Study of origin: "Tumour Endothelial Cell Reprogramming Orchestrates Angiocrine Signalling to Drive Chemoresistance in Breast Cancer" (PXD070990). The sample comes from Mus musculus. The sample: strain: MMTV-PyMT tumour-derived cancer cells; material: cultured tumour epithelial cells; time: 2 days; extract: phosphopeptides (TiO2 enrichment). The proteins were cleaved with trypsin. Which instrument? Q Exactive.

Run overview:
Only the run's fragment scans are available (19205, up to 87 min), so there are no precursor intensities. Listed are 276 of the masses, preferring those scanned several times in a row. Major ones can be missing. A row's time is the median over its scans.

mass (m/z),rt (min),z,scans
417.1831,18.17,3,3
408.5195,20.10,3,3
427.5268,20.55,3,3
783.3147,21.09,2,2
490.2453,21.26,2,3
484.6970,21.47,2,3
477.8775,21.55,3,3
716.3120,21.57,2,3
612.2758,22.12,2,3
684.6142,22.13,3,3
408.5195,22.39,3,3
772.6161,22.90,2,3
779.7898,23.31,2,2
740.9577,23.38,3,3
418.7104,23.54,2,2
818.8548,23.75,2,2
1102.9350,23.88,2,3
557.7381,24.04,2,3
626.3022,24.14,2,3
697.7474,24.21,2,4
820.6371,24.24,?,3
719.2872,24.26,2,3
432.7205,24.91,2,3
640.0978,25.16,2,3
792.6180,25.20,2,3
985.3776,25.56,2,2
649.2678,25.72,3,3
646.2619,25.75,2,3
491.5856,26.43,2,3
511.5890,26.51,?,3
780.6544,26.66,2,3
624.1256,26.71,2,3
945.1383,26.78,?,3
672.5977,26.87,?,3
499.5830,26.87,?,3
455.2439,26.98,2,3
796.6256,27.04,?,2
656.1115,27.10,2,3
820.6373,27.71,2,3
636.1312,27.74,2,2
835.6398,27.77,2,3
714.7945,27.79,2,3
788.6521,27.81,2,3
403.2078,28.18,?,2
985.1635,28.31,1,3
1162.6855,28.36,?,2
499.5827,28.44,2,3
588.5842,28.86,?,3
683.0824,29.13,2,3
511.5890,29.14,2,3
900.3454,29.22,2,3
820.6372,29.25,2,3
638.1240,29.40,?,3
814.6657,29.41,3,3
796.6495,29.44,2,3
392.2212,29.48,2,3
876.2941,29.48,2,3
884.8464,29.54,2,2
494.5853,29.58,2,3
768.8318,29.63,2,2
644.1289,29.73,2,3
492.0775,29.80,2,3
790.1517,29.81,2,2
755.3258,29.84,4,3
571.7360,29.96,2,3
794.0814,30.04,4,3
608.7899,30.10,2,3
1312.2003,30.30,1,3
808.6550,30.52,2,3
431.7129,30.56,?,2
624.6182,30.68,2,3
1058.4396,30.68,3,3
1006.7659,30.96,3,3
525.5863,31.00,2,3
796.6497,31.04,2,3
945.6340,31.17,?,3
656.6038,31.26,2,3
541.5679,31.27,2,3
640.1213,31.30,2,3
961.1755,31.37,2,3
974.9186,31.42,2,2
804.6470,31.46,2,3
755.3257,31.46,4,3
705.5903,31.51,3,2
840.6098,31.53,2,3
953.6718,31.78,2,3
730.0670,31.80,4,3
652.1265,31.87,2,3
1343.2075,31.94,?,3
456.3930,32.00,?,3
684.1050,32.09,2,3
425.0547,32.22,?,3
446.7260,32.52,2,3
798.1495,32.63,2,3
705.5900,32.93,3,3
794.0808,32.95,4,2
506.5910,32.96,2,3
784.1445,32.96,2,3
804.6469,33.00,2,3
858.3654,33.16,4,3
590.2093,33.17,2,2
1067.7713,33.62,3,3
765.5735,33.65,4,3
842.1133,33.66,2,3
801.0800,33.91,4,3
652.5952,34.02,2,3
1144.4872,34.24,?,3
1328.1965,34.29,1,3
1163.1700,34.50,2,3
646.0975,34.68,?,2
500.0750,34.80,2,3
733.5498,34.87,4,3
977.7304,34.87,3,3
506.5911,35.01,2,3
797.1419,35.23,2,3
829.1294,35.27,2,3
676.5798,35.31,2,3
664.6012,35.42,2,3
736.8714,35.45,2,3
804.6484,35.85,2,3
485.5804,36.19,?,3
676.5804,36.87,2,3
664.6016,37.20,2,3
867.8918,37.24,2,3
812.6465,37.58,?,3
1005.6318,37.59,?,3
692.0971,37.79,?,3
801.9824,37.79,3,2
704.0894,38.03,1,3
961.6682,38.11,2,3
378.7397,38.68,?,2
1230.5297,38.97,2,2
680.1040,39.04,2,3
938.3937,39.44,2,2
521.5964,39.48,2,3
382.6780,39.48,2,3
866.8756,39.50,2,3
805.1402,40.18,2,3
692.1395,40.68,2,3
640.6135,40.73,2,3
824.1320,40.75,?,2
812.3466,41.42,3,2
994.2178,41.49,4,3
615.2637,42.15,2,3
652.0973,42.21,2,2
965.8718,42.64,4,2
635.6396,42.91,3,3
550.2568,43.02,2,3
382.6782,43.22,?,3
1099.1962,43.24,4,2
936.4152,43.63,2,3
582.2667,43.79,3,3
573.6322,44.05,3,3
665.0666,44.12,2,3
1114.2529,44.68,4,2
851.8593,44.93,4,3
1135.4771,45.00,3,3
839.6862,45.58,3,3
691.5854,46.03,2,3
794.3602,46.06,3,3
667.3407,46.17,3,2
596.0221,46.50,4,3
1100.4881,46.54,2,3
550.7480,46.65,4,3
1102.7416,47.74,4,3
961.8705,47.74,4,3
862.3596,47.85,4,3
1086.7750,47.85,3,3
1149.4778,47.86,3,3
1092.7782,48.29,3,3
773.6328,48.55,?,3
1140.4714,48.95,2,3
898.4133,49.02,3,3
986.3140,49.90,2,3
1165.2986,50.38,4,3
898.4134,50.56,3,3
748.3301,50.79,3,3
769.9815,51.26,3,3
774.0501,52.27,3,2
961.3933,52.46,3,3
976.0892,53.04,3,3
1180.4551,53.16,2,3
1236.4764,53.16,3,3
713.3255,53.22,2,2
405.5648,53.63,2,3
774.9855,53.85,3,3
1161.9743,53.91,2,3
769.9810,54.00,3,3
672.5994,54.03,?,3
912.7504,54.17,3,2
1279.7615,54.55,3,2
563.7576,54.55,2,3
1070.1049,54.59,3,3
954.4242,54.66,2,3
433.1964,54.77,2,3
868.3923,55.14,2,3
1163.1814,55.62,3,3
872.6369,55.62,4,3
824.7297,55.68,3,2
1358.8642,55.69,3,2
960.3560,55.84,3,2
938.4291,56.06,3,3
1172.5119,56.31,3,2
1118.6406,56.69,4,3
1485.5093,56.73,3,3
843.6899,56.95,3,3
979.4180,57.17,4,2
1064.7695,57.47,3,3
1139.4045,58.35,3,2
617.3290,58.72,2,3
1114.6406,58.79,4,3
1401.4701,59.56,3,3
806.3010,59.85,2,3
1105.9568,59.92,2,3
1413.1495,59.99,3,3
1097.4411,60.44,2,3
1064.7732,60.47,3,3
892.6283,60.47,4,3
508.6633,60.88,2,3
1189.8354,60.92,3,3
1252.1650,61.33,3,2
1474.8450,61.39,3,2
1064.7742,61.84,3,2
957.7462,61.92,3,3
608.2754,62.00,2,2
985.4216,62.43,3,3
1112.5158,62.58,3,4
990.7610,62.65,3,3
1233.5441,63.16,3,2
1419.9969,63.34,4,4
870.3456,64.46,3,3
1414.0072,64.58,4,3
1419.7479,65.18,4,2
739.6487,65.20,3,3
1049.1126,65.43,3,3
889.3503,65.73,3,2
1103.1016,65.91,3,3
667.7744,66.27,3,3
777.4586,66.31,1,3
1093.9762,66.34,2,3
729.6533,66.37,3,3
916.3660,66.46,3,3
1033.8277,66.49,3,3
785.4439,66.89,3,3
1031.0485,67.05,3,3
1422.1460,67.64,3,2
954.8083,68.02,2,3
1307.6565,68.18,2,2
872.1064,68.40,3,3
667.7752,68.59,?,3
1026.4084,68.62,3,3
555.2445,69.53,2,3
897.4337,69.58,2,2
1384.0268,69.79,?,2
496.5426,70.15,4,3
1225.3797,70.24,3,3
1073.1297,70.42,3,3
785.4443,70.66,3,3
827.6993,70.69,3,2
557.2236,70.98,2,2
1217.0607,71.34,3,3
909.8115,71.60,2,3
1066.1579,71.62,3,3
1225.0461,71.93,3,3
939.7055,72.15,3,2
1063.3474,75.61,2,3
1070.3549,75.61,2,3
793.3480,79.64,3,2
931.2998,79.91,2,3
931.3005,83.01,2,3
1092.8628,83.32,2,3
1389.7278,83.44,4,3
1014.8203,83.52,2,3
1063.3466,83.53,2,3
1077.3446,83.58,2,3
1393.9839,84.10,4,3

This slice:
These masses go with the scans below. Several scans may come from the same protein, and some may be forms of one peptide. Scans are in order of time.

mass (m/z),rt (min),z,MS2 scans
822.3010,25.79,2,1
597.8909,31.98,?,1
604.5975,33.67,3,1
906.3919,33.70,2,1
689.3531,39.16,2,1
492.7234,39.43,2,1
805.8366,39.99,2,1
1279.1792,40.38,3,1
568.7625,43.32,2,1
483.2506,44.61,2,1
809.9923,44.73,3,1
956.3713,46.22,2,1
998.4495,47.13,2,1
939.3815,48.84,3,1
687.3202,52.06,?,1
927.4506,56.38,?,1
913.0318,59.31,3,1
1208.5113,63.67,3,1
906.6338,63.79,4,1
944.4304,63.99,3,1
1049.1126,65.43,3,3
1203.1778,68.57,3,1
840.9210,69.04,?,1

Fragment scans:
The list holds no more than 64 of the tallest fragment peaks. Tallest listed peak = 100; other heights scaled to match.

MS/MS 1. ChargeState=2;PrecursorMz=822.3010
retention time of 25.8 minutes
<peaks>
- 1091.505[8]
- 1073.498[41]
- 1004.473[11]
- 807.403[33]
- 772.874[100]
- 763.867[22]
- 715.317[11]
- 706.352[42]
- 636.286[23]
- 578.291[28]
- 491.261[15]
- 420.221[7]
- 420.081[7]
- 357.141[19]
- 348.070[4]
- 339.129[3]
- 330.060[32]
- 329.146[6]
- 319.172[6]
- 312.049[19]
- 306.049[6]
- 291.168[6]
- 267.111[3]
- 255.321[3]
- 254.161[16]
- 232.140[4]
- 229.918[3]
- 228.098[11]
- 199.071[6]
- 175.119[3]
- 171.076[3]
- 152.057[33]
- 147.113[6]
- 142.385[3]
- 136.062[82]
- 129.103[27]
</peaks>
Explained peaks: 175.119 (y(1) +R) | 232.140 (y(2) +G) | 319.172 (y(3) +S) | 420.221 (y(4) +T) | 491.261 (y(5) +A) | 578.291 (y(6) +S) | 706.352 (y(8) +GA) | 807.403 (y(9) +T) | 1004.473 (y(11)-H3PO4) | 1091.505 (y(12)-H3PO4) | 228.098 (b(3)-H3PO4) | 357.141 (b(4)-H3PO4)
Sequence: TGS[Phospho]ESS[Phospho]QTGASATSGR - 0.65; or T[Phospho]GSESS[Phospho]QTGASATSGR - 0.20; or TGS[Phospho]ES[Phospho]SQTGASATSGR - 0.10
Protein: Eukaryotic translation initiation factor 4B (Eif4b, Q8BGD9)

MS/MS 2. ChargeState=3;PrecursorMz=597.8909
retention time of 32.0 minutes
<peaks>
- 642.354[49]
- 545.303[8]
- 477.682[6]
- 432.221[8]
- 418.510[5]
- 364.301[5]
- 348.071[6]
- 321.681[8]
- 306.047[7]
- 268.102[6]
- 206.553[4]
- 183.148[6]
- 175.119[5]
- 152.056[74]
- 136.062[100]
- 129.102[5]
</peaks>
Explained peaks: 175.119 (y(1) +R) | 432.221 (y(3) +QE) | 545.303 (y(4) +I) | 642.354 (y(5) +P) | 321.681 (y(5)^2)
Sequence: S[Phospho]RDS[Phospho]GDENEPIQER - 0.90
Protein: Palladin (Palld, Q9ET54)

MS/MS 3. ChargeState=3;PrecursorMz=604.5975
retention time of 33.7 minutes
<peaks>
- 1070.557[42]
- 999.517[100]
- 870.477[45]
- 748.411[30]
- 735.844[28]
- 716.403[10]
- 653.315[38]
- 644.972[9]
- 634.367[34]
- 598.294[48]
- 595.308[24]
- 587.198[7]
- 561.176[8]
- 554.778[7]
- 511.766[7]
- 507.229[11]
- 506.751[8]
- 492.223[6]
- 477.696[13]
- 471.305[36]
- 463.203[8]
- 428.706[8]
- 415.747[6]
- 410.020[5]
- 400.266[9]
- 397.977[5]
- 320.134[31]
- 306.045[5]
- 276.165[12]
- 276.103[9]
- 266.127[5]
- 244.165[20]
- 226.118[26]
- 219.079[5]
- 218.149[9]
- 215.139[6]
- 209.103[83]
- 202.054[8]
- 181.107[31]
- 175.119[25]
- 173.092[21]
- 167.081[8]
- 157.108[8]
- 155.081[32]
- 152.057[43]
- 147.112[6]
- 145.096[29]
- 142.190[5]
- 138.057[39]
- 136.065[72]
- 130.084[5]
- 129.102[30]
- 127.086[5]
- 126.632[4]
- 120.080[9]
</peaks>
Explained peaks: 147.112 (y(1) +K) | 244.165 (y(2) +P) | 400.266 (y(3) +R) | 471.305 (y(4) +A) | 634.367 (y(5) +Y) | 748.411 (y(6) +N) | 173.092 (b(2) +AT) | 129.102 (y(1)-H2O) | 554.778 (y(10)-H3PO4^2) | 598.294 (y(11)-H3PO4^2) | 735.844 (y(13)-H3PO4^2) | 155.081 (b(2)-H2O) | 226.118 (b(3)-H2O) | 145.096 (a(2)) | 120.080 (imm. F)
Sequence: ATAM[Oxidation]QSS[Phospho]GSFNYARPK - 0.65; or ATAM[Oxidation]QSSGS[Phospho]FNYARPK - 0.25; or ATAM[Oxidation]QS[Phospho]SGSFNYARPK - 0.10
Protein: Palladin (Palld, Q9ET54)

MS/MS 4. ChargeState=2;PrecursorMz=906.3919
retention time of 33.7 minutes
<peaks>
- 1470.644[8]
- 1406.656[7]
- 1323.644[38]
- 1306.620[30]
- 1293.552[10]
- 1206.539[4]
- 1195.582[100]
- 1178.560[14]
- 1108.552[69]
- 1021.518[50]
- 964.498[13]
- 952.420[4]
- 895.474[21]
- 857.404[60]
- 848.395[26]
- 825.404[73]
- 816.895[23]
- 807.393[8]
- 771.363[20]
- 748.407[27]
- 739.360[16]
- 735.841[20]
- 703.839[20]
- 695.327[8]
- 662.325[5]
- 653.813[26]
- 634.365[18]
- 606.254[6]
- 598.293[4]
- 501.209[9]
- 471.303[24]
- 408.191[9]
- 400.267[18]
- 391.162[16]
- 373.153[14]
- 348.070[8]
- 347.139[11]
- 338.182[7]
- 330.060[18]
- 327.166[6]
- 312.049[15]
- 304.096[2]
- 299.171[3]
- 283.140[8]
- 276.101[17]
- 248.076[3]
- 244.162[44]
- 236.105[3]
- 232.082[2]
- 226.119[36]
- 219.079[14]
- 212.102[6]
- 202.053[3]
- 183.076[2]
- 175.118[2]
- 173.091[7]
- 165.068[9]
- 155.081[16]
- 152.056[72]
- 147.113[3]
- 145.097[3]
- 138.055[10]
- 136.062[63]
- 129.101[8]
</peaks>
Explained peaks: 147.113 (y(1) +K) | 244.162 (y(2) +P) | 400.267 (y(3) +R) | 471.303 (y(4) +A) | 634.365 (y(5) +Y) | 748.407 (y(6) +N) | 895.474 (y(7) +F) | 1206.539 (y(10) +SGS[Phospho]) | 1293.552 (y(11) +S) | 173.091 (b(2) +AT) | 391.162 (b(4) +AM[Oxidation]) | 606.254 (b(6) +QS) | 129.101 (y(1)-H2O) | 964.498 (y(8)-H3PO4) | 1021.518 (y(9)-H3PO4) | 1108.552 (y(10)-H3PO4) | 1195.582 (y(11)-H3PO4) | 598.293 (y(11)-H3PO4^2) | 1323.644 (y(12)-H3PO4) | 662.325 (y(12)-H3PO4^2) | 735.841 (y(13)-H3PO4^2) | 771.363 (y(14)-H3PO4^2) | 155.081 (b(2)-H2O) | 226.119 (b(3)-H2O) | 327.166 (b(4)-CH4SO) | 373.153 (b(4)-H2O) | 501.209 (b(5)-H2O) | 1470.644 (b(14)-H3PO4) | 145.097 (a(2)) | 857.404 (p-H3PO4^2) | 219.079 (int(AM[Oxidation])) | 276.101 (int(M[Oxidation]Q)) | 347.139 (int(AM[Oxidation]Q))
Sequence: ATAM[Oxidation]QSSGS[Phospho]FNYARPK - 0.99
Protein: Palladin (Palld, Q9ET54)

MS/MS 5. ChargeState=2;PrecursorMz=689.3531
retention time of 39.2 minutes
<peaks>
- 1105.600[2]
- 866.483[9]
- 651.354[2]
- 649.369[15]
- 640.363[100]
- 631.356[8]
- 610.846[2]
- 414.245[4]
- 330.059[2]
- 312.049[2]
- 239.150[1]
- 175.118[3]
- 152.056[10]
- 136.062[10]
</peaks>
Explained peaks: nothing assigned
Sequence: unidentified

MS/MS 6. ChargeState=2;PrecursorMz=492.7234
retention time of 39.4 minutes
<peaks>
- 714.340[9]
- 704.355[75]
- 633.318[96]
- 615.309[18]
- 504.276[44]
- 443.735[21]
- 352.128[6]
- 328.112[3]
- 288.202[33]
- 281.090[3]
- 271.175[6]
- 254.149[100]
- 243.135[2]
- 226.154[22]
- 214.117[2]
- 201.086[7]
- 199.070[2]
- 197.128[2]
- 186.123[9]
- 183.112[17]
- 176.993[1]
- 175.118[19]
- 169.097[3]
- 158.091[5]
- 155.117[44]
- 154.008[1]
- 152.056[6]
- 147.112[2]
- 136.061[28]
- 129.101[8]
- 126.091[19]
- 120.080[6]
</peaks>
Explained peaks: 175.118 (y(1) +R) | 288.202 (y(2) +L) | 504.276 (y(4) +SE) | 633.318 (y(5) +E) | 704.355 (y(6) +A) | 281.090 (b(2) +S[Phospho]L) | 352.128 (b(3) +A) | 158.091 (y(1)-NH3) | 271.175 (y(2)-NH3) | 615.309 (y(5)-H2O) | 183.112 (b(2)-H3PO4) | 254.149 (b(3)-H3PO4) | 443.735 (p-H3PO4^2) | 201.086 (int(AE)) | 243.135 (int(EL))
Sequence: S[Phospho]LAESELR - 0.99
Protein: AMP deaminase 2 (Ampd2, Q9DBT5)

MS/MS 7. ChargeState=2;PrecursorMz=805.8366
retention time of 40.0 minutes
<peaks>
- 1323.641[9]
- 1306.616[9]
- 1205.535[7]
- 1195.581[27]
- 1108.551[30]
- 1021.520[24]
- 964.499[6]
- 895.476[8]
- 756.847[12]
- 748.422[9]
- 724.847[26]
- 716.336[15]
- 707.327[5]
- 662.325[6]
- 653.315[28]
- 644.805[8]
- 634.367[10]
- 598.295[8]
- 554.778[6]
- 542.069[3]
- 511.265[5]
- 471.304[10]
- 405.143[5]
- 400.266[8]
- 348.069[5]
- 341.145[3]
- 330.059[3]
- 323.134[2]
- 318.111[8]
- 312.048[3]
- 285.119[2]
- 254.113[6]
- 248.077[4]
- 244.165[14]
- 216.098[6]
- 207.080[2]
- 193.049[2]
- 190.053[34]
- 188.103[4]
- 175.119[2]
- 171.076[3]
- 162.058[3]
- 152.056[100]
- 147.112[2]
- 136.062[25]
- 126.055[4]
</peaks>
Against scan 4, the neutral mass is about 201.11 Da lighter. The peaks in common include that scan's y(1), y(2), y(3), y(4), y(5) and y(7). Shifted by that mass: scan 4's b(4) to 190.053 (b(1) here), b(6) to 405.143 (b(3) here).
Explained peaks: 147.112 (y(1) +K) | 244.165 (y(2) +P) | 400.266 (y(3) +R) | 471.304 (y(4) +A) | 634.367 (y(5) +Y) | 895.476 (y(7) +FN) | 190.053 (b(1) +[Acetyl]-M[Oxidation]) | 318.111 (b(2) +Q) | 405.143 (b(3) +S) | 964.499 (y(8)-H3PO4) | 1021.520 (y(9)-H3PO4) | 511.265 (y(9)-H3PO4^2) | 1108.551 (y(10)-H3PO4) | 554.778 (y(10)-H3PO4^2) | 1195.581 (y(11)-H3PO4) | 598.295 (y(11)-H3PO4^2) | 1323.641 (y(12)-H3PO4) | 662.325 (y(12)-H3PO4^2) | 254.113 (b(2)-CH4SO) | 341.145 (b(3)-CH4SO) | 162.058 (a(1)) | 756.847 (p-H3PO4^2) | 188.103 (int(QS-CO)) | 216.098 (int(QS))
Sequence: [Acetyl]-M[Oxidation]QSSGS[Phospho]FNYARPK - 0.99
Protein: Palladin (Palld, Q9ET54)

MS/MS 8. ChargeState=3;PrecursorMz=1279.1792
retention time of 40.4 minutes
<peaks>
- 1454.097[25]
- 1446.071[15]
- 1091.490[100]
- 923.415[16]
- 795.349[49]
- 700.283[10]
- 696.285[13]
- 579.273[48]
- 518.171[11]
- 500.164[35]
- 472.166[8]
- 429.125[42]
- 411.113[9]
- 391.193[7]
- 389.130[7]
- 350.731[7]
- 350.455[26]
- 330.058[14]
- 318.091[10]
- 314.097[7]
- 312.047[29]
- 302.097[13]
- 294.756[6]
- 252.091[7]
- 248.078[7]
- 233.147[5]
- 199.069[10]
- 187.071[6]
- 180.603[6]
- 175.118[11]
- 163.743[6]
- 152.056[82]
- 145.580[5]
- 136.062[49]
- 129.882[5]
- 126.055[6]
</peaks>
Explained peaks: 175.118 (y(1) +R) | 391.193 (y(3) +SE) | 579.273 (y(5) +ST) | 795.349 (y(7) +TD) | 923.415 (y(8) +Q) | 1091.490 (y(10) +PA) | 1446.071 (y(26)^2) | 518.171 (b(5)) | 1454.097 (y(27)-H3PO4^2) | 199.069 (b(2)-H2O) | 314.097 (b(3)-H2O) | 429.125 (b(4)-H2O) | 500.164 (b(5)-H2O) | 187.071 (int(DA)) | 302.097 (int(DDA)) | 318.091 (int(SDD)) | 389.130 (int(SDDA))
Sequence: ESDDALTVNEETSEESHQM[Oxidation]EGSGVS[Phospho]PAQTDSTSER - 0.80
Protein: Serine/threonine-protein phosphatase 4 regulatory subunit 2 (Ppp4r2, Q0VGB7), if the peptide is right

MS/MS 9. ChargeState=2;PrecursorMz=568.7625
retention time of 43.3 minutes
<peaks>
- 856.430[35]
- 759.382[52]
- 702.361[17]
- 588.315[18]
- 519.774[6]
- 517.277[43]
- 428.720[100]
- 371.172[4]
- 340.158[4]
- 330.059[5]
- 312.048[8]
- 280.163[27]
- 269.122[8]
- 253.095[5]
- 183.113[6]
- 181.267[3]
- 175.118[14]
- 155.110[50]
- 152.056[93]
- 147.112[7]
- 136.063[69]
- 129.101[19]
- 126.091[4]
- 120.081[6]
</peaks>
Explained peaks: 147.112 (y(1) +K) | 517.277 (y(4) +PC[Carbamidomethyl]L) | 588.315 (y(5) +A) | 702.361 (y(6) +N) | 759.382 (y(7) +G) | 856.430 (y(8) +P) | 428.720 (y(8)^2) | 129.101 (y(1)-H2O) | 183.113 (b(2)-H3PO4) | 280.163 (b(3)-H3PO4) | 253.095 (a(2)) | 519.774 (p-H3PO4^2) | 269.122 (int(PGN)) | 340.158 (int(PGNA)) | 371.172 (int(PC[Carbamidomethyl]L))
Sequence: S[Phospho]LPGNAPC[Carbamidomethyl]LK - 0.99
Protein: AMP deaminase 2 (Ampd2, Q9DBT5)

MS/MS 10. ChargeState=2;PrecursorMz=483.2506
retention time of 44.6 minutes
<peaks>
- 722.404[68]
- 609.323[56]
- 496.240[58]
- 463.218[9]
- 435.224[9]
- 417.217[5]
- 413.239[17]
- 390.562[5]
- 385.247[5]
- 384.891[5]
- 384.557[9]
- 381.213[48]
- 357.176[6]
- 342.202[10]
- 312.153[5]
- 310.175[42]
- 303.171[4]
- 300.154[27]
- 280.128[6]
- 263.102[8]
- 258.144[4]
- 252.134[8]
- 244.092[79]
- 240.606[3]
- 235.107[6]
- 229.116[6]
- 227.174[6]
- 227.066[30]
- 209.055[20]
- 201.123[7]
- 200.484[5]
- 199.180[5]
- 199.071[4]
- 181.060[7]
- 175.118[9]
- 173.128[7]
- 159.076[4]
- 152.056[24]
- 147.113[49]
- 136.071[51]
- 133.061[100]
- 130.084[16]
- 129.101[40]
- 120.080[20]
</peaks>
Explained peaks: 147.113 (y(1) +K) | 609.323 (y(5)) | 722.404 (y(6) +I) | 244.092 (b(2) +NE) | 357.176 (b(3) +I) | 129.101 (y(1)-H2O) | 130.084 (y(1)-NH3) | 227.066 (b(2)-NH3) | 463.218 (int(SFID)) | 120.080 (imm. F)
Sequence: NEISFIDK - 0.35
Protein: ALMS1, centrosome and basal body associated (Alms1, A0A1D5RMI8), if the peptide is right

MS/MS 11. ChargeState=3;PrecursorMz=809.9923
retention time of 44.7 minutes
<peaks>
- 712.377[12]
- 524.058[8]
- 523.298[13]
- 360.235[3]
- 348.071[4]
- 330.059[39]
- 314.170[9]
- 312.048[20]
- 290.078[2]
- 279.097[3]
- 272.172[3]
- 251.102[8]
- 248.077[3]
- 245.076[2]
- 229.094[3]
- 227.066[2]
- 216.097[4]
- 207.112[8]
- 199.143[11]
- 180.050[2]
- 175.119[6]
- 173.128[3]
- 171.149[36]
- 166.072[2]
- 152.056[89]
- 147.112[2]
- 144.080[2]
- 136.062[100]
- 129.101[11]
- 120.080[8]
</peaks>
Explained peaks: nothing assigned
Sequence: no confident match

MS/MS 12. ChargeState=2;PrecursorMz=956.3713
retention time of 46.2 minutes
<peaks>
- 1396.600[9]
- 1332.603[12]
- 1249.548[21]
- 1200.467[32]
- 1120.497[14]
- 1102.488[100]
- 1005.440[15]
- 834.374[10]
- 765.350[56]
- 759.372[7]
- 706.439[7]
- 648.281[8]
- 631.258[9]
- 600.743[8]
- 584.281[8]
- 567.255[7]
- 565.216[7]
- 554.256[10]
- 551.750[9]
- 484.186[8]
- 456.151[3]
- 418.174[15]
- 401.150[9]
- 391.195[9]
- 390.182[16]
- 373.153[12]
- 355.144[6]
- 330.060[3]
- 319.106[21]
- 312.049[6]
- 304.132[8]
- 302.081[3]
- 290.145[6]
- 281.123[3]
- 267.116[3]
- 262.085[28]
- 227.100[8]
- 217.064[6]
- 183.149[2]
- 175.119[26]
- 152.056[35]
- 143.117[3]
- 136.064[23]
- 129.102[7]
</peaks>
Explained peaks: 175.119 (y(1) +R) | 290.145 (y(2) +D) | 391.195 (y(3) +T) | 554.256 (y(4) +Y) | 765.350 (y(6) +PN) | 1200.467 (y(10)) | 600.743 (y(10)^2) | 262.085 (b(2) +M[Oxidation]N) | 319.106 (b(3) +G) | 418.174 (b(4) +V) | 565.216 (b(5) +M[Oxidation]) | 834.374 (y(7)-H3PO4) | 1005.440 (y(9)-H3PO4) | 1102.488 (y(10)-H3PO4) | 551.750 (y(10)-H3PO4^2) | 1249.548 (y(11)-H3PO4) | 1396.600 (y(12)-H3PO4) | 302.081 (b(3)-NH3) | 401.150 (b(4)-NH3) | 648.281 (b(6)-CH4SO) | 390.182 (a(4)) | 304.132 (int(GVM[Oxidation]))
Sequence: M[Oxidation]NGVM[Oxidation]FPGNS[Phospho]PNYTDR - 0.99
Protein: Serine/threonine-protein phosphatase 4 regulatory subunit 2 (Ppp4r2, Q0VGB7)

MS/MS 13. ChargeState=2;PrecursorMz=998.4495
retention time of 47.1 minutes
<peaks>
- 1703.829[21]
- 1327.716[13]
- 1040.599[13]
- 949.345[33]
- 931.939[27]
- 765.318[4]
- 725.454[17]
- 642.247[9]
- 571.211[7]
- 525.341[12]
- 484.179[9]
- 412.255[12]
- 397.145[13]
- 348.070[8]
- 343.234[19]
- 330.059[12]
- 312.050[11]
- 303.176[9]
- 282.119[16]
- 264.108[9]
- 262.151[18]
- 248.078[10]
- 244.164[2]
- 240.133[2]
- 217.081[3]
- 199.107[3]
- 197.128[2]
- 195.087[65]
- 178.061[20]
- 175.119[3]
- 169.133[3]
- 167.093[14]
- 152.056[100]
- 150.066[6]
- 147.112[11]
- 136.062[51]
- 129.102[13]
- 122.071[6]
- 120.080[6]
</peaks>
Explained peaks: 147.112 (y(1) +K) | 343.234 (y(3) +PV) | 195.087 (b(2) +GH) | 282.119 (b(3) +S) | 397.145 (b(4) +D) | 484.179 (b(5) +S) | 571.211 (b(6) +S) | 642.247 (b(7) +A) | 129.102 (y(1)-H2O) | 412.255 (y(4)-H3PO4) | 525.341 (y(5)-H3PO4) | 725.454 (y(7)-H3PO4) | 1040.599 (y(10)-H3PO4) | 1327.716 (y(13)-H3PO4) | 1703.829 (y(17)-H3PO4) | 264.108 (b(3)-H2O) | 167.093 (a(2)) | 169.133 (int(PV-CO)) | 197.128 (int(PV)) | 217.081 (int(SE))
Sequence: GHSDSSASESEVSLLS[Phospho]PVK - 0.98
Protein: Serine/threonine-protein phosphatase 4 regulatory subunit 2 (Ppp4r2, Q0VGB7)

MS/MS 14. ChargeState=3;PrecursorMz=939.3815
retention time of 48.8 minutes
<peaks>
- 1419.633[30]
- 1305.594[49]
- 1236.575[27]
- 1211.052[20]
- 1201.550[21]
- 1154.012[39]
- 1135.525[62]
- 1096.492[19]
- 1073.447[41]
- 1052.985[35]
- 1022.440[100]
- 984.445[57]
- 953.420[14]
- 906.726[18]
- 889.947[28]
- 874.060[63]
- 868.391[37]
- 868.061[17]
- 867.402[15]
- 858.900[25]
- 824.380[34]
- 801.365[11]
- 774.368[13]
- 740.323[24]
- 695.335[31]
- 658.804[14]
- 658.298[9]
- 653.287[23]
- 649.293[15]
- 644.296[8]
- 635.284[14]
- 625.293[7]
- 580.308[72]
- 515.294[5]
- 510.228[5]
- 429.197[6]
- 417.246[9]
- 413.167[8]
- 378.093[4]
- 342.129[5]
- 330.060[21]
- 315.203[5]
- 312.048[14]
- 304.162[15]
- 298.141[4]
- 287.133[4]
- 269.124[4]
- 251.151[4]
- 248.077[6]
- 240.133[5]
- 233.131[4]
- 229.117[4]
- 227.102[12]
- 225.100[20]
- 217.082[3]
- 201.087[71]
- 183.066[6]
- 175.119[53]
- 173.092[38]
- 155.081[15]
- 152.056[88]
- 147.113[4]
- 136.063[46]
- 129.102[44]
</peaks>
Explained peaks: 175.119 (y(1) +R) | 304.162 (y(2) +E) | 417.246 (y(3) +I) | 580.308 (y(4) +Y) | 695.335 (y(5) +D) | 824.380 (y(6) +E) | 953.420 (y(7) +E) | 201.087 (b(2) +AE) | 429.197 (b(4) +ID) | 653.287 (b(6) +SH) | 740.323 (b(7) +S) | 1073.447 (b(10) +FGE) | 1201.550 (b(11) +K) | 658.298 (b(12)^2 +N) | 287.133 (y(2)-NH3) | 1022.440 (y(8)-H3PO4) | 1135.525 (y(9)-H3PO4) | 1236.575 (y(10)-H3PO4) | 649.293 (b(12)-H2O^2) | 173.092 (a(2)) | 625.293 (a(6)) | 906.726 (p-H3PO4^3) | 225.100 (int(SH)) | 229.117 (int(ID))
Sequence: AEIDSHSFGEKNS[Phospho]TLS[Phospho]EEDYIER - 0.95
Protein: BCL2/adenovirus E1B 19 kDa protein-interacting protein 3 (Bnip3, O55003)

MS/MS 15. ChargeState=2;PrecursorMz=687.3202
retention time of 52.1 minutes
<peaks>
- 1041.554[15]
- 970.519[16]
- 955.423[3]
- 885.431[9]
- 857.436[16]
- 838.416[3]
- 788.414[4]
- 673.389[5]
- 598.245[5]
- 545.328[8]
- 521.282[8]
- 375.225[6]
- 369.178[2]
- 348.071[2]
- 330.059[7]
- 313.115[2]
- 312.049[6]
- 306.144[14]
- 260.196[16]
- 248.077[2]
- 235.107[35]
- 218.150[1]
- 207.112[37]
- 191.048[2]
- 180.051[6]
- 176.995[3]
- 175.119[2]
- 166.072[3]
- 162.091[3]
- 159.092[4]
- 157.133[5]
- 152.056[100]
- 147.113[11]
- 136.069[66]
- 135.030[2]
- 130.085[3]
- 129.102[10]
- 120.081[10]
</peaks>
Explained peaks: 147.113 (y(1) +K) | 260.196 (y(2) +I) | 375.225 (y(3) +D) | 545.328 (y(5) +GL) | 673.389 (y(6) +Q) | 788.414 (y(7) +D) | 235.107 (b(2) +YA) | 306.144 (b(3) +A) | 129.102 (y(1)-H2O) | 130.085 (y(1)-NH3) | 857.436 (y(8)-H3PO4) | 970.519 (y(9)-H3PO4) | 1041.554 (y(10)-H3PO4) | 521.282 (y(10)-H3PO4^2) | 207.112 (a(2))
Sequence: YAALS[Phospho]DQGLDIK - 0.99
Protein: Palladin (Palld, Q9ET54)

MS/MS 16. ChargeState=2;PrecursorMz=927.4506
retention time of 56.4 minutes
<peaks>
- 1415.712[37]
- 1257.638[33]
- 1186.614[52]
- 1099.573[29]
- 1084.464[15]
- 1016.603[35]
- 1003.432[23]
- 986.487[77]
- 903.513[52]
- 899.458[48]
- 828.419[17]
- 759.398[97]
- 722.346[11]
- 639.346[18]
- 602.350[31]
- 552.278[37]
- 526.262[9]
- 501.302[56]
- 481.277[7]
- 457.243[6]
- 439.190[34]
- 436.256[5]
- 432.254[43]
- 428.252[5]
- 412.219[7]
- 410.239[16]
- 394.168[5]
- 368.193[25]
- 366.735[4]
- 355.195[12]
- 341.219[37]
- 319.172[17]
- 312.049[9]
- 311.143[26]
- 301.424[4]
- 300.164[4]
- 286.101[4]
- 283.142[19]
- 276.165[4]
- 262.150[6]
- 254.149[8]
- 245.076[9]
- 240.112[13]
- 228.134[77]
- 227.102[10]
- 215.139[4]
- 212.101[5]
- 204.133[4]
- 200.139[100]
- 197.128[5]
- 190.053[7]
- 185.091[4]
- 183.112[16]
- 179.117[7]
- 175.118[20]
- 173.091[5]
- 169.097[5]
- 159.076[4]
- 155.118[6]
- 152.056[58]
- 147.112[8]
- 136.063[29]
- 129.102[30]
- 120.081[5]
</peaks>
Explained peaks: 175.118 (y(1) +R) | 262.150 (y(2) +S) | 319.172 (y(3) +G) | 432.254 (y(4) +L) | 759.398 (y(7) +PTE) | 1084.464 (y(10) +SAS[Phospho]) | 228.134 (b(2) +NI) | 341.219 (b(3) +I) | 428.252 (b(4) +S) | 828.419 (y(8)-H3PO4) | 899.458 (y(9)-H3PO4) | 986.487 (y(10)-H3PO4) | 1099.573 (y(11)-H3PO4) | 1186.614 (y(12)-H3PO4) | 1257.638 (y(13)-H3PO4) | 1415.712 (y(15)-H3PO4) | 410.239 (b(4)-H2O) | 481.277 (b(5)-H2O) | 639.346 (b(7)-H2O) | 200.139 (a(2)) | 159.076 (int(SA))
Sequence: NIISAASLSAS[Phospho]PTELGSR - 0.99
Protein: Protein PRRC2B (Prrc2b, Q7TPM1)

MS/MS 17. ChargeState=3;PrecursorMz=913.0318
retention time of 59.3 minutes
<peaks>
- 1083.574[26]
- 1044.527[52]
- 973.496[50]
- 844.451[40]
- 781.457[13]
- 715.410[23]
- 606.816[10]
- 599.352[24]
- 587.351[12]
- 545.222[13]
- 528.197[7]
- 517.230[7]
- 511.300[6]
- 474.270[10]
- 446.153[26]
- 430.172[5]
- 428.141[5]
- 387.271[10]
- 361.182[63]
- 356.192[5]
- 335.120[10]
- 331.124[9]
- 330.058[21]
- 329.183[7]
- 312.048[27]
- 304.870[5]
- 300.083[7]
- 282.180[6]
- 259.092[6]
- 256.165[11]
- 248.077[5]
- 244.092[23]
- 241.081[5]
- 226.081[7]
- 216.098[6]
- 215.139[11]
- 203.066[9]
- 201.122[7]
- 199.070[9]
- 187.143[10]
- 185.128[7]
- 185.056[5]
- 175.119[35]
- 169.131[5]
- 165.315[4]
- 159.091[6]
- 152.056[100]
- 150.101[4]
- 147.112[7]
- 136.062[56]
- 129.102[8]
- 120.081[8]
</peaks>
Explained peaks: nothing assigned
Sequence: no confident match

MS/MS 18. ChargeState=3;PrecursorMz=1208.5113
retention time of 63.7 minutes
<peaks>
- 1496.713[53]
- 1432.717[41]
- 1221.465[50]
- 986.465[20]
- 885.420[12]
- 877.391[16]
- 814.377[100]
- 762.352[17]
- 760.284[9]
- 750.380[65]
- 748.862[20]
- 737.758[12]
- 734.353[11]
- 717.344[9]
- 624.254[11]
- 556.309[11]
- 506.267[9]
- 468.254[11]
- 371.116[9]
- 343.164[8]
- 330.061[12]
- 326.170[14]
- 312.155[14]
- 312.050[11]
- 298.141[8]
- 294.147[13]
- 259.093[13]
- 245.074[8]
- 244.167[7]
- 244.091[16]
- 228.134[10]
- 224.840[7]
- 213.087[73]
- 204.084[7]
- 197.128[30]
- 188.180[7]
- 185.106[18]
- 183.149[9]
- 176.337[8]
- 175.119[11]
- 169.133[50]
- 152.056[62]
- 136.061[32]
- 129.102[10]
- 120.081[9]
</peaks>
Explained peaks: 294.147 (y(2) +M[Oxidation]K) | 814.377 (y(6)) | 885.420 (y(7) +A) | 986.465 (y(8) +T) | 1496.713 (y(13)) | 748.862 (y(13)^2) | 762.352 (b(6)) | 877.391 (b(7) +D) | 737.758 (b(12)^2) | 129.102 (y(1)-H2O) | 750.380 (y(6)-CH4SO) | 1432.717 (y(13)-CH4SO) | 468.254 (b(4)-H3PO4) | 624.254 (b(11)-H3PO4^2) | 312.155 (int(PVD)) | 326.170 (int(PVE)) | 120.081 (imm. F)
Sequence: LERS[Phospho]PVDES[Phospho]GDEVQDPDVPVENATAPFFEM[Oxidation]K - 0.90
Protein: Palladin (Palld, Q9ET54)

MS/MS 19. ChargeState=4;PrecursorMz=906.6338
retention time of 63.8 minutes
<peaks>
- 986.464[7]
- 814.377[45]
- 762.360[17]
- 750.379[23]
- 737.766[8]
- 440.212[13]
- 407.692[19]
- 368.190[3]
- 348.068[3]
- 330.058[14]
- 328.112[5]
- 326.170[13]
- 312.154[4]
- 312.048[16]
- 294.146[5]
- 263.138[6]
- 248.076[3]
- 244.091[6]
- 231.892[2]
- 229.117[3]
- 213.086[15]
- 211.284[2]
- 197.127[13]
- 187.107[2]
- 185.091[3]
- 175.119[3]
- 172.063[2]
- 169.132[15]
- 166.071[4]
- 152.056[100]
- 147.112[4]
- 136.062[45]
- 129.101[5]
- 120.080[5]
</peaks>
The same neutral mass as scan 18, at another charge and at about the same time. Shared peaks include that scan's b(6), b(12)^2, y(2), y(6) and y(8).
Explained peaks: 147.112 (y(1) +K) | 294.146 (y(2) +M[Oxidation]) | 814.377 (y(6)) | 407.692 (y(6)^2) | 986.464 (y(8) +TA) | 762.360 (b(6)) | 737.766 (b(12)^2) | 129.101 (y(1)-H2O) | 750.379 (y(6)-CH4SO) | 312.154 (int(PVD)) | 326.170 (int(PVE)) | 328.112 (int(DPD)) | 440.212 (int(VQDP)) | 120.080 (imm. F)
Sequence: LERS[Phospho]PVDES[Phospho]GDEVQDPDVPVENATAPFFEM[Oxidation]K - 0.60
Protein: Palladin (Palld, Q9ET54), if the peptide is right

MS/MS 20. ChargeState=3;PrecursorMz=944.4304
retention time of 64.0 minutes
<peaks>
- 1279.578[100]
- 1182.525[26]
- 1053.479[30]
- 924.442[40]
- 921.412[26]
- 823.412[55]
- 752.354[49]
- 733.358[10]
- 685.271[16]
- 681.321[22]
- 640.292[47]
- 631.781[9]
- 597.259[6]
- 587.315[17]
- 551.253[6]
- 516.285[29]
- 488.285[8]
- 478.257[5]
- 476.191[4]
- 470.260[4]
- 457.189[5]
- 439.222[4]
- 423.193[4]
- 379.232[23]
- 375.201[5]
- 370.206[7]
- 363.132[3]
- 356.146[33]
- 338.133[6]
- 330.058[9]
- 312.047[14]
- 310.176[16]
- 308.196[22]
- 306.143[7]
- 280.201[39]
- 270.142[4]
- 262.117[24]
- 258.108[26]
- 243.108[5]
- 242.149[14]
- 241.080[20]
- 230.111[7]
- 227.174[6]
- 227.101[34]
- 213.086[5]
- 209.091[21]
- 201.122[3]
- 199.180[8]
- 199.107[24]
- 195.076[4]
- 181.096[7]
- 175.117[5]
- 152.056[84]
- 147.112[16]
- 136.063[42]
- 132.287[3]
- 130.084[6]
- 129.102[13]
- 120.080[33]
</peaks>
Explained peaks: 147.112 (y(1) +K) | 310.176 (y(2) +Y) | 439.222 (y(3) +E) | 681.321 (y(5) +NQ) | 752.354 (y(6) +A) | 924.442 (y(8) +TA) | 1053.479 (y(9) +E) | 1279.578 (y(11) +PE) | 640.292 (y(11)^2) | 227.174 (b(2) +LL) | 470.260 (b(5) +GAD) | 921.412 (b(9)) | 1182.525 (b(11) +FN) | 129.102 (y(1)-H2O) | 130.084 (y(1)-NH3) | 631.781 (y(11)-NH3^2) | 199.180 (a(2)) | 242.149 (int(LGA)) | 338.133 (int(EPE-H2O)) | 356.146 (int(EPE)) | 375.201 (int(FNI)) | 457.189 (int(PEET)) | 120.080 (imm. F)
Sequence: LLGADS[Phospho]ANVFNIQEPEETAANQEYK - 0.99
Protein: a variant or close relative of Palladin (Palld, Q9ET54)

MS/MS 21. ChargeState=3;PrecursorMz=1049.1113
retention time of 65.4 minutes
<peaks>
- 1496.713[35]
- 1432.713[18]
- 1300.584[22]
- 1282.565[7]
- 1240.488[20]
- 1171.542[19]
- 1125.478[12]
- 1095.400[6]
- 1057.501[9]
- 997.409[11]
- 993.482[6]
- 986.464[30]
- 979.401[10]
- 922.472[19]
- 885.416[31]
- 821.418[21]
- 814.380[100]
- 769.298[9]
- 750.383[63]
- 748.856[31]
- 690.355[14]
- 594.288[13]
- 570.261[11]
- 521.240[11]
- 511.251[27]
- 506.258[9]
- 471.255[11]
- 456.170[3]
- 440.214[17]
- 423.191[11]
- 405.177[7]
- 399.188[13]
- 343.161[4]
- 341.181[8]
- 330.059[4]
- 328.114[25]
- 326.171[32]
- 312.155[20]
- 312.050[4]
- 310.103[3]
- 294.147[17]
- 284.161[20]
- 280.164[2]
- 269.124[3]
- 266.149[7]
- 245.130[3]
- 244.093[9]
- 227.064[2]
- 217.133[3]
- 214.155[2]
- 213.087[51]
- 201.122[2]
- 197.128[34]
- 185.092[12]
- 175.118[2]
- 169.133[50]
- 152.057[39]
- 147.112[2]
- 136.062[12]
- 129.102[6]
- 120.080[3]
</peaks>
Against scan 18, this peptide measures about 478.20 Da lighter. The peaks in common include scan 18's y(2), y(6), y(7), y(8), y(13) and y(13)^2. Shifted by that mass: scan 18's b(7) to 399.188 (b(4) here).
Explained peaks: 147.112 (y(1) +K) | 294.147 (y(2) +M[Oxidation]) | 423.191 (y(3) +E) | 570.261 (y(4) +F) | 814.380 (y(6) +PF) | 885.416 (y(7) +A) | 986.464 (y(8) +T) | 1057.501 (y(9) +A) | 1171.542 (y(10) +N) | 1300.584 (y(11) +E) | 1496.713 (y(13) +PV) | 748.856 (y(13)^2) | 185.092 (b(2) +SP) | 284.161 (b(3) +V) | 399.188 (b(4) +D) | 129.102 (y(1)-H2O) | 405.177 (y(3)-H2O) | 506.258 (y(4)-CH4SO) | 750.383 (y(6)-CH4SO) | 821.418 (y(7)-CH4SO) | 922.472 (y(8)-CH4SO) | 1282.565 (y(11)-H2O) | 1432.713 (y(13)-CH4SO) | 266.149 (b(3)-H2O) | 769.298 (b(8)-H3PO4) | 997.409 (b(10)-H3PO4) | 1125.478 (b(11)-H3PO4) | 1240.488 (b(12)-H3PO4) | 169.133 (int(PV-CO)) | 197.128 (int(PV)) | 213.087 (int(DP)) | 217.133 (int(PF-CO)) | 244.093 (int(QD)) | 245.130 (int(PF)) | 312.155 (int(PVD)) | 326.171 (int(PVE)) | 328.114 (int(DPD)) | 341.181 (int(ATAP)) | 343.161 (int(VQD)) | 440.214 (int(VQDP)) | 456.170 (int(QDPD)) | 511.251 (int(PVENA)) | 521.240 (int(PFFE)) | 120.080 (imm. F)
Sequence: SPVDES[Phospho]GDEVQDPDVPVENATAPFFEM[Oxidation]K - 0.99
Protein: Palladin (Palld, Q9ET54)

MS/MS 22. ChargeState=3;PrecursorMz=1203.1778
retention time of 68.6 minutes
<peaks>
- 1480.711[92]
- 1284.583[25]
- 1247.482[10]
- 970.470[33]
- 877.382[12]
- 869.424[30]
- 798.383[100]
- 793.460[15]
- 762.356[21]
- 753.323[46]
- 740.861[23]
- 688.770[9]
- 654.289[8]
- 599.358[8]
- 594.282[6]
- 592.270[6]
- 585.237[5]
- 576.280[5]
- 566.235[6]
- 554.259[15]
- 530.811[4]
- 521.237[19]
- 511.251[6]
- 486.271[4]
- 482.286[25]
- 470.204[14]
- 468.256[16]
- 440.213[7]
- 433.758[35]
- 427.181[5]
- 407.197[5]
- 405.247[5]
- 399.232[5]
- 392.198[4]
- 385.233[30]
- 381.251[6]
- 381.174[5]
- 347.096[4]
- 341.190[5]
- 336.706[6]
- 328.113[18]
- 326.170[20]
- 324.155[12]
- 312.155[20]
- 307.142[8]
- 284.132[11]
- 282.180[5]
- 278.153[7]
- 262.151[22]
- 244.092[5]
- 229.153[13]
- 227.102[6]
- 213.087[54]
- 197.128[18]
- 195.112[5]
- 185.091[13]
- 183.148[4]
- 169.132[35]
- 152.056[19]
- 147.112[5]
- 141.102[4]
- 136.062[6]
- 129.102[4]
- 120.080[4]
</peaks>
Against scan 18, this peptide measures about 16.00 Da lighter. The peaks in common include that scan's b(6) and b(7). Moved by the same mass: scan 18's y(2) to 278.153, y(6) to 798.383, y(7) to 869.424, y(8) to 970.470, y(13) to 1480.711.
Explained peaks: 147.112 (y(1) +K) | 278.153 (y(2) +M) | 407.197 (y(3) +E) | 554.259 (y(4) +F) | 798.383 (y(6) +PF) | 869.424 (y(7) +A) | 970.470 (y(8) +T) | 1284.583 (y(11) +ENA) | 1480.711 (y(13) +PV) | 740.861 (y(13)^2) | 399.232 (b(3) +LER) | 566.235 (b(4) +S[Phospho]) | 762.356 (b(6) +PV) | 877.382 (b(7) +D) | 129.102 (y(1)-H2O) | 468.256 (b(4)-H3PO4) | 1247.482 (b(11)-H3PO4) | 688.770 (b(12)-H3PO4^2) | 169.132 (int(PV-CO)) | 185.091 (int(DP-CO)) | 197.128 (int(PV)) | 213.087 (int(DP)) | 244.092 (int(QD)) | 312.155 (int(PVD)) | 326.170 (int(PVE)) | 328.113 (int(DPD)) | 392.198 (int(PFF)) | 427.181 (int(DPDV)) | 440.213 (int(VQDP)) | 511.251 (int(PVENA)) | 521.237 (int(PFFE)) | 120.080 (imm. F)
Sequence: LERS[Phospho]PVDES[Phospho]GDEVQDPDVPVENATAPFFEMK - 0.99
Protein: Palladin (Palld, Q9ET54)

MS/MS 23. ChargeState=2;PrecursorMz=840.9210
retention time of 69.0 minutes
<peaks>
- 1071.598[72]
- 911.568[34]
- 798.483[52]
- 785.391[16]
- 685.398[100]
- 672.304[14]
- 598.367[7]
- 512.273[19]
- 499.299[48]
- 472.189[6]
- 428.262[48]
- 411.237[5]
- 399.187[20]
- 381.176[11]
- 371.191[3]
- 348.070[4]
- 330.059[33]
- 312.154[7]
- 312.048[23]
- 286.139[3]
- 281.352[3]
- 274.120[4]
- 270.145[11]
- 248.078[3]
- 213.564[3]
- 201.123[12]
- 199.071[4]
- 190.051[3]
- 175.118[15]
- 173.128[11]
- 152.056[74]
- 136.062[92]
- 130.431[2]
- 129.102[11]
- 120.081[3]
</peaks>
Explained peaks: 175.118 (y(1) +R) | 428.262 (y(4) +PGV) | 499.299 (y(5) +A) | 598.367 (y(6) +V) | 685.398 (y(7) +S) | 798.483 (y(8) +I) | 911.568 (y(9) +L) | 1071.598 (y(10) +C[Carbamidomethyl]) | 201.123 (b(2) +SL) | 411.237 (y(4)-NH3) | 270.145 (b(3)-H3PO4) | 399.187 (b(4)-H3PO4) | 512.273 (b(5)-H3PO4) | 672.304 (b(6)-H3PO4) | 785.391 (b(7)-H3PO4) | 173.128 (a(2)) | 274.120 (int(LC[Carbamidomethyl]))
Sequence: SLS[Phospho]ELC[Carbamidomethyl]LISVAPGVR - 0.95
Protein: Pleckstrin homology domain-containing family G member 5 (Plekhg5, Q66T02)

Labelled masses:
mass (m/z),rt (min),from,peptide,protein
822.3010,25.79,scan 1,TGS[Phospho]ESS[Phospho]QTGASATSGR (site uncertain),Eif4b
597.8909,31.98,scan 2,S[Phospho]RDS[Phospho]GDENEPIQER,Palld
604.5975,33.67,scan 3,ATAM[Oxidation]QSS[Phospho]GSFNYARPK (site uncertain),Palld
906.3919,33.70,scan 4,ATAM[Oxidation]QSSGS[Phospho]FNYARPK,Palld
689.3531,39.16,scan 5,unknown,-
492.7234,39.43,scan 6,S[Phospho]LAESELR,Ampd2
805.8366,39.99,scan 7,[Acetyl]-M[Oxidation]QSSGS[Phospho]FNYARPK,Palld
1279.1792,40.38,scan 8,ESDDALTVNEETSEESHQM[Oxidation]EGSGVS[Phospho]PAQTDSTSER (uncertain),"Ppp4r2, if the peptide is right"
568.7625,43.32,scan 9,S[Phospho]LPGNAPC[Carbamidomethyl]LK,Ampd2
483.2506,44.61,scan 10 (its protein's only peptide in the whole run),NEISFIDK (only a guess),"Alms1, if the peptide is right (rests on one peptide)"
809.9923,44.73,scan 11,unknown,-
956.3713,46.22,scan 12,M[Oxidation]NGVM[Oxidation]FPGNS[Phospho]PNYTDR,Ppp4r2
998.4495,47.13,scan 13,GHSDSSASESEVSLLS[Phospho]PVK,Ppp4r2
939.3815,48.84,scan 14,AEIDSHSFGEKNS[Phospho]TLS[Phospho]EEDYIER,Bnip3
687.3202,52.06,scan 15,YAALS[Phospho]DQGLDIK,Palld
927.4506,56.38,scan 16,NIISAASLSAS[Phospho]PTELGSR,Prrc2b
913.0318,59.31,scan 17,unknown,-
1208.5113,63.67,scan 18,LERS[Phospho]PVDES[Phospho]GDEVQDPDVPVENATAPFFEM[Oxidation]K,Palld
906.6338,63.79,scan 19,LERS[Phospho]PVDES[Phospho]GDEVQDPDVPVENATAPFFEM[Oxidation]K (uncertain),"Palld, if the peptide is right"
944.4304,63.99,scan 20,LLGADS[Phospho]ANVFNIQEPEETAANQEYK,a variant or close relative of Palld
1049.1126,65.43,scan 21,SPVDES[Phospho]GDEVQDPDVPVENATAPFFEM[Oxidation]K,Palld
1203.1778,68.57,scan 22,LERS[Phospho]PVDES[Phospho]GDEVQDPDVPVENATAPFFEMK,Palld
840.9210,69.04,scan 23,SLS[Phospho]ELC[Carbamidomethyl]LISVAPGVR,Plekhg5

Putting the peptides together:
- Scans 2, 3, 4, 7, 15, 18, 20, 21 and 22: 7 peptides of Palladin (Palld, Q9ET54) or of its close relatives. Scan 19 may belong here too.
- Scans 6 and 9: 2 peptides of AMP deaminase 2 (Ampd2, Q9DBT5). These scans cover residues 45-54 and 79-86 of its 824 residues.
- Scans 12 and 13: 2 peptides of Serine/threonine-protein phosphatase 4 regulatory subunit 2 (Ppp4r2, Q0VGB7). These scans cover residues 150-165 and 211-229 of its 417 residues. Scan 8 may belong here too.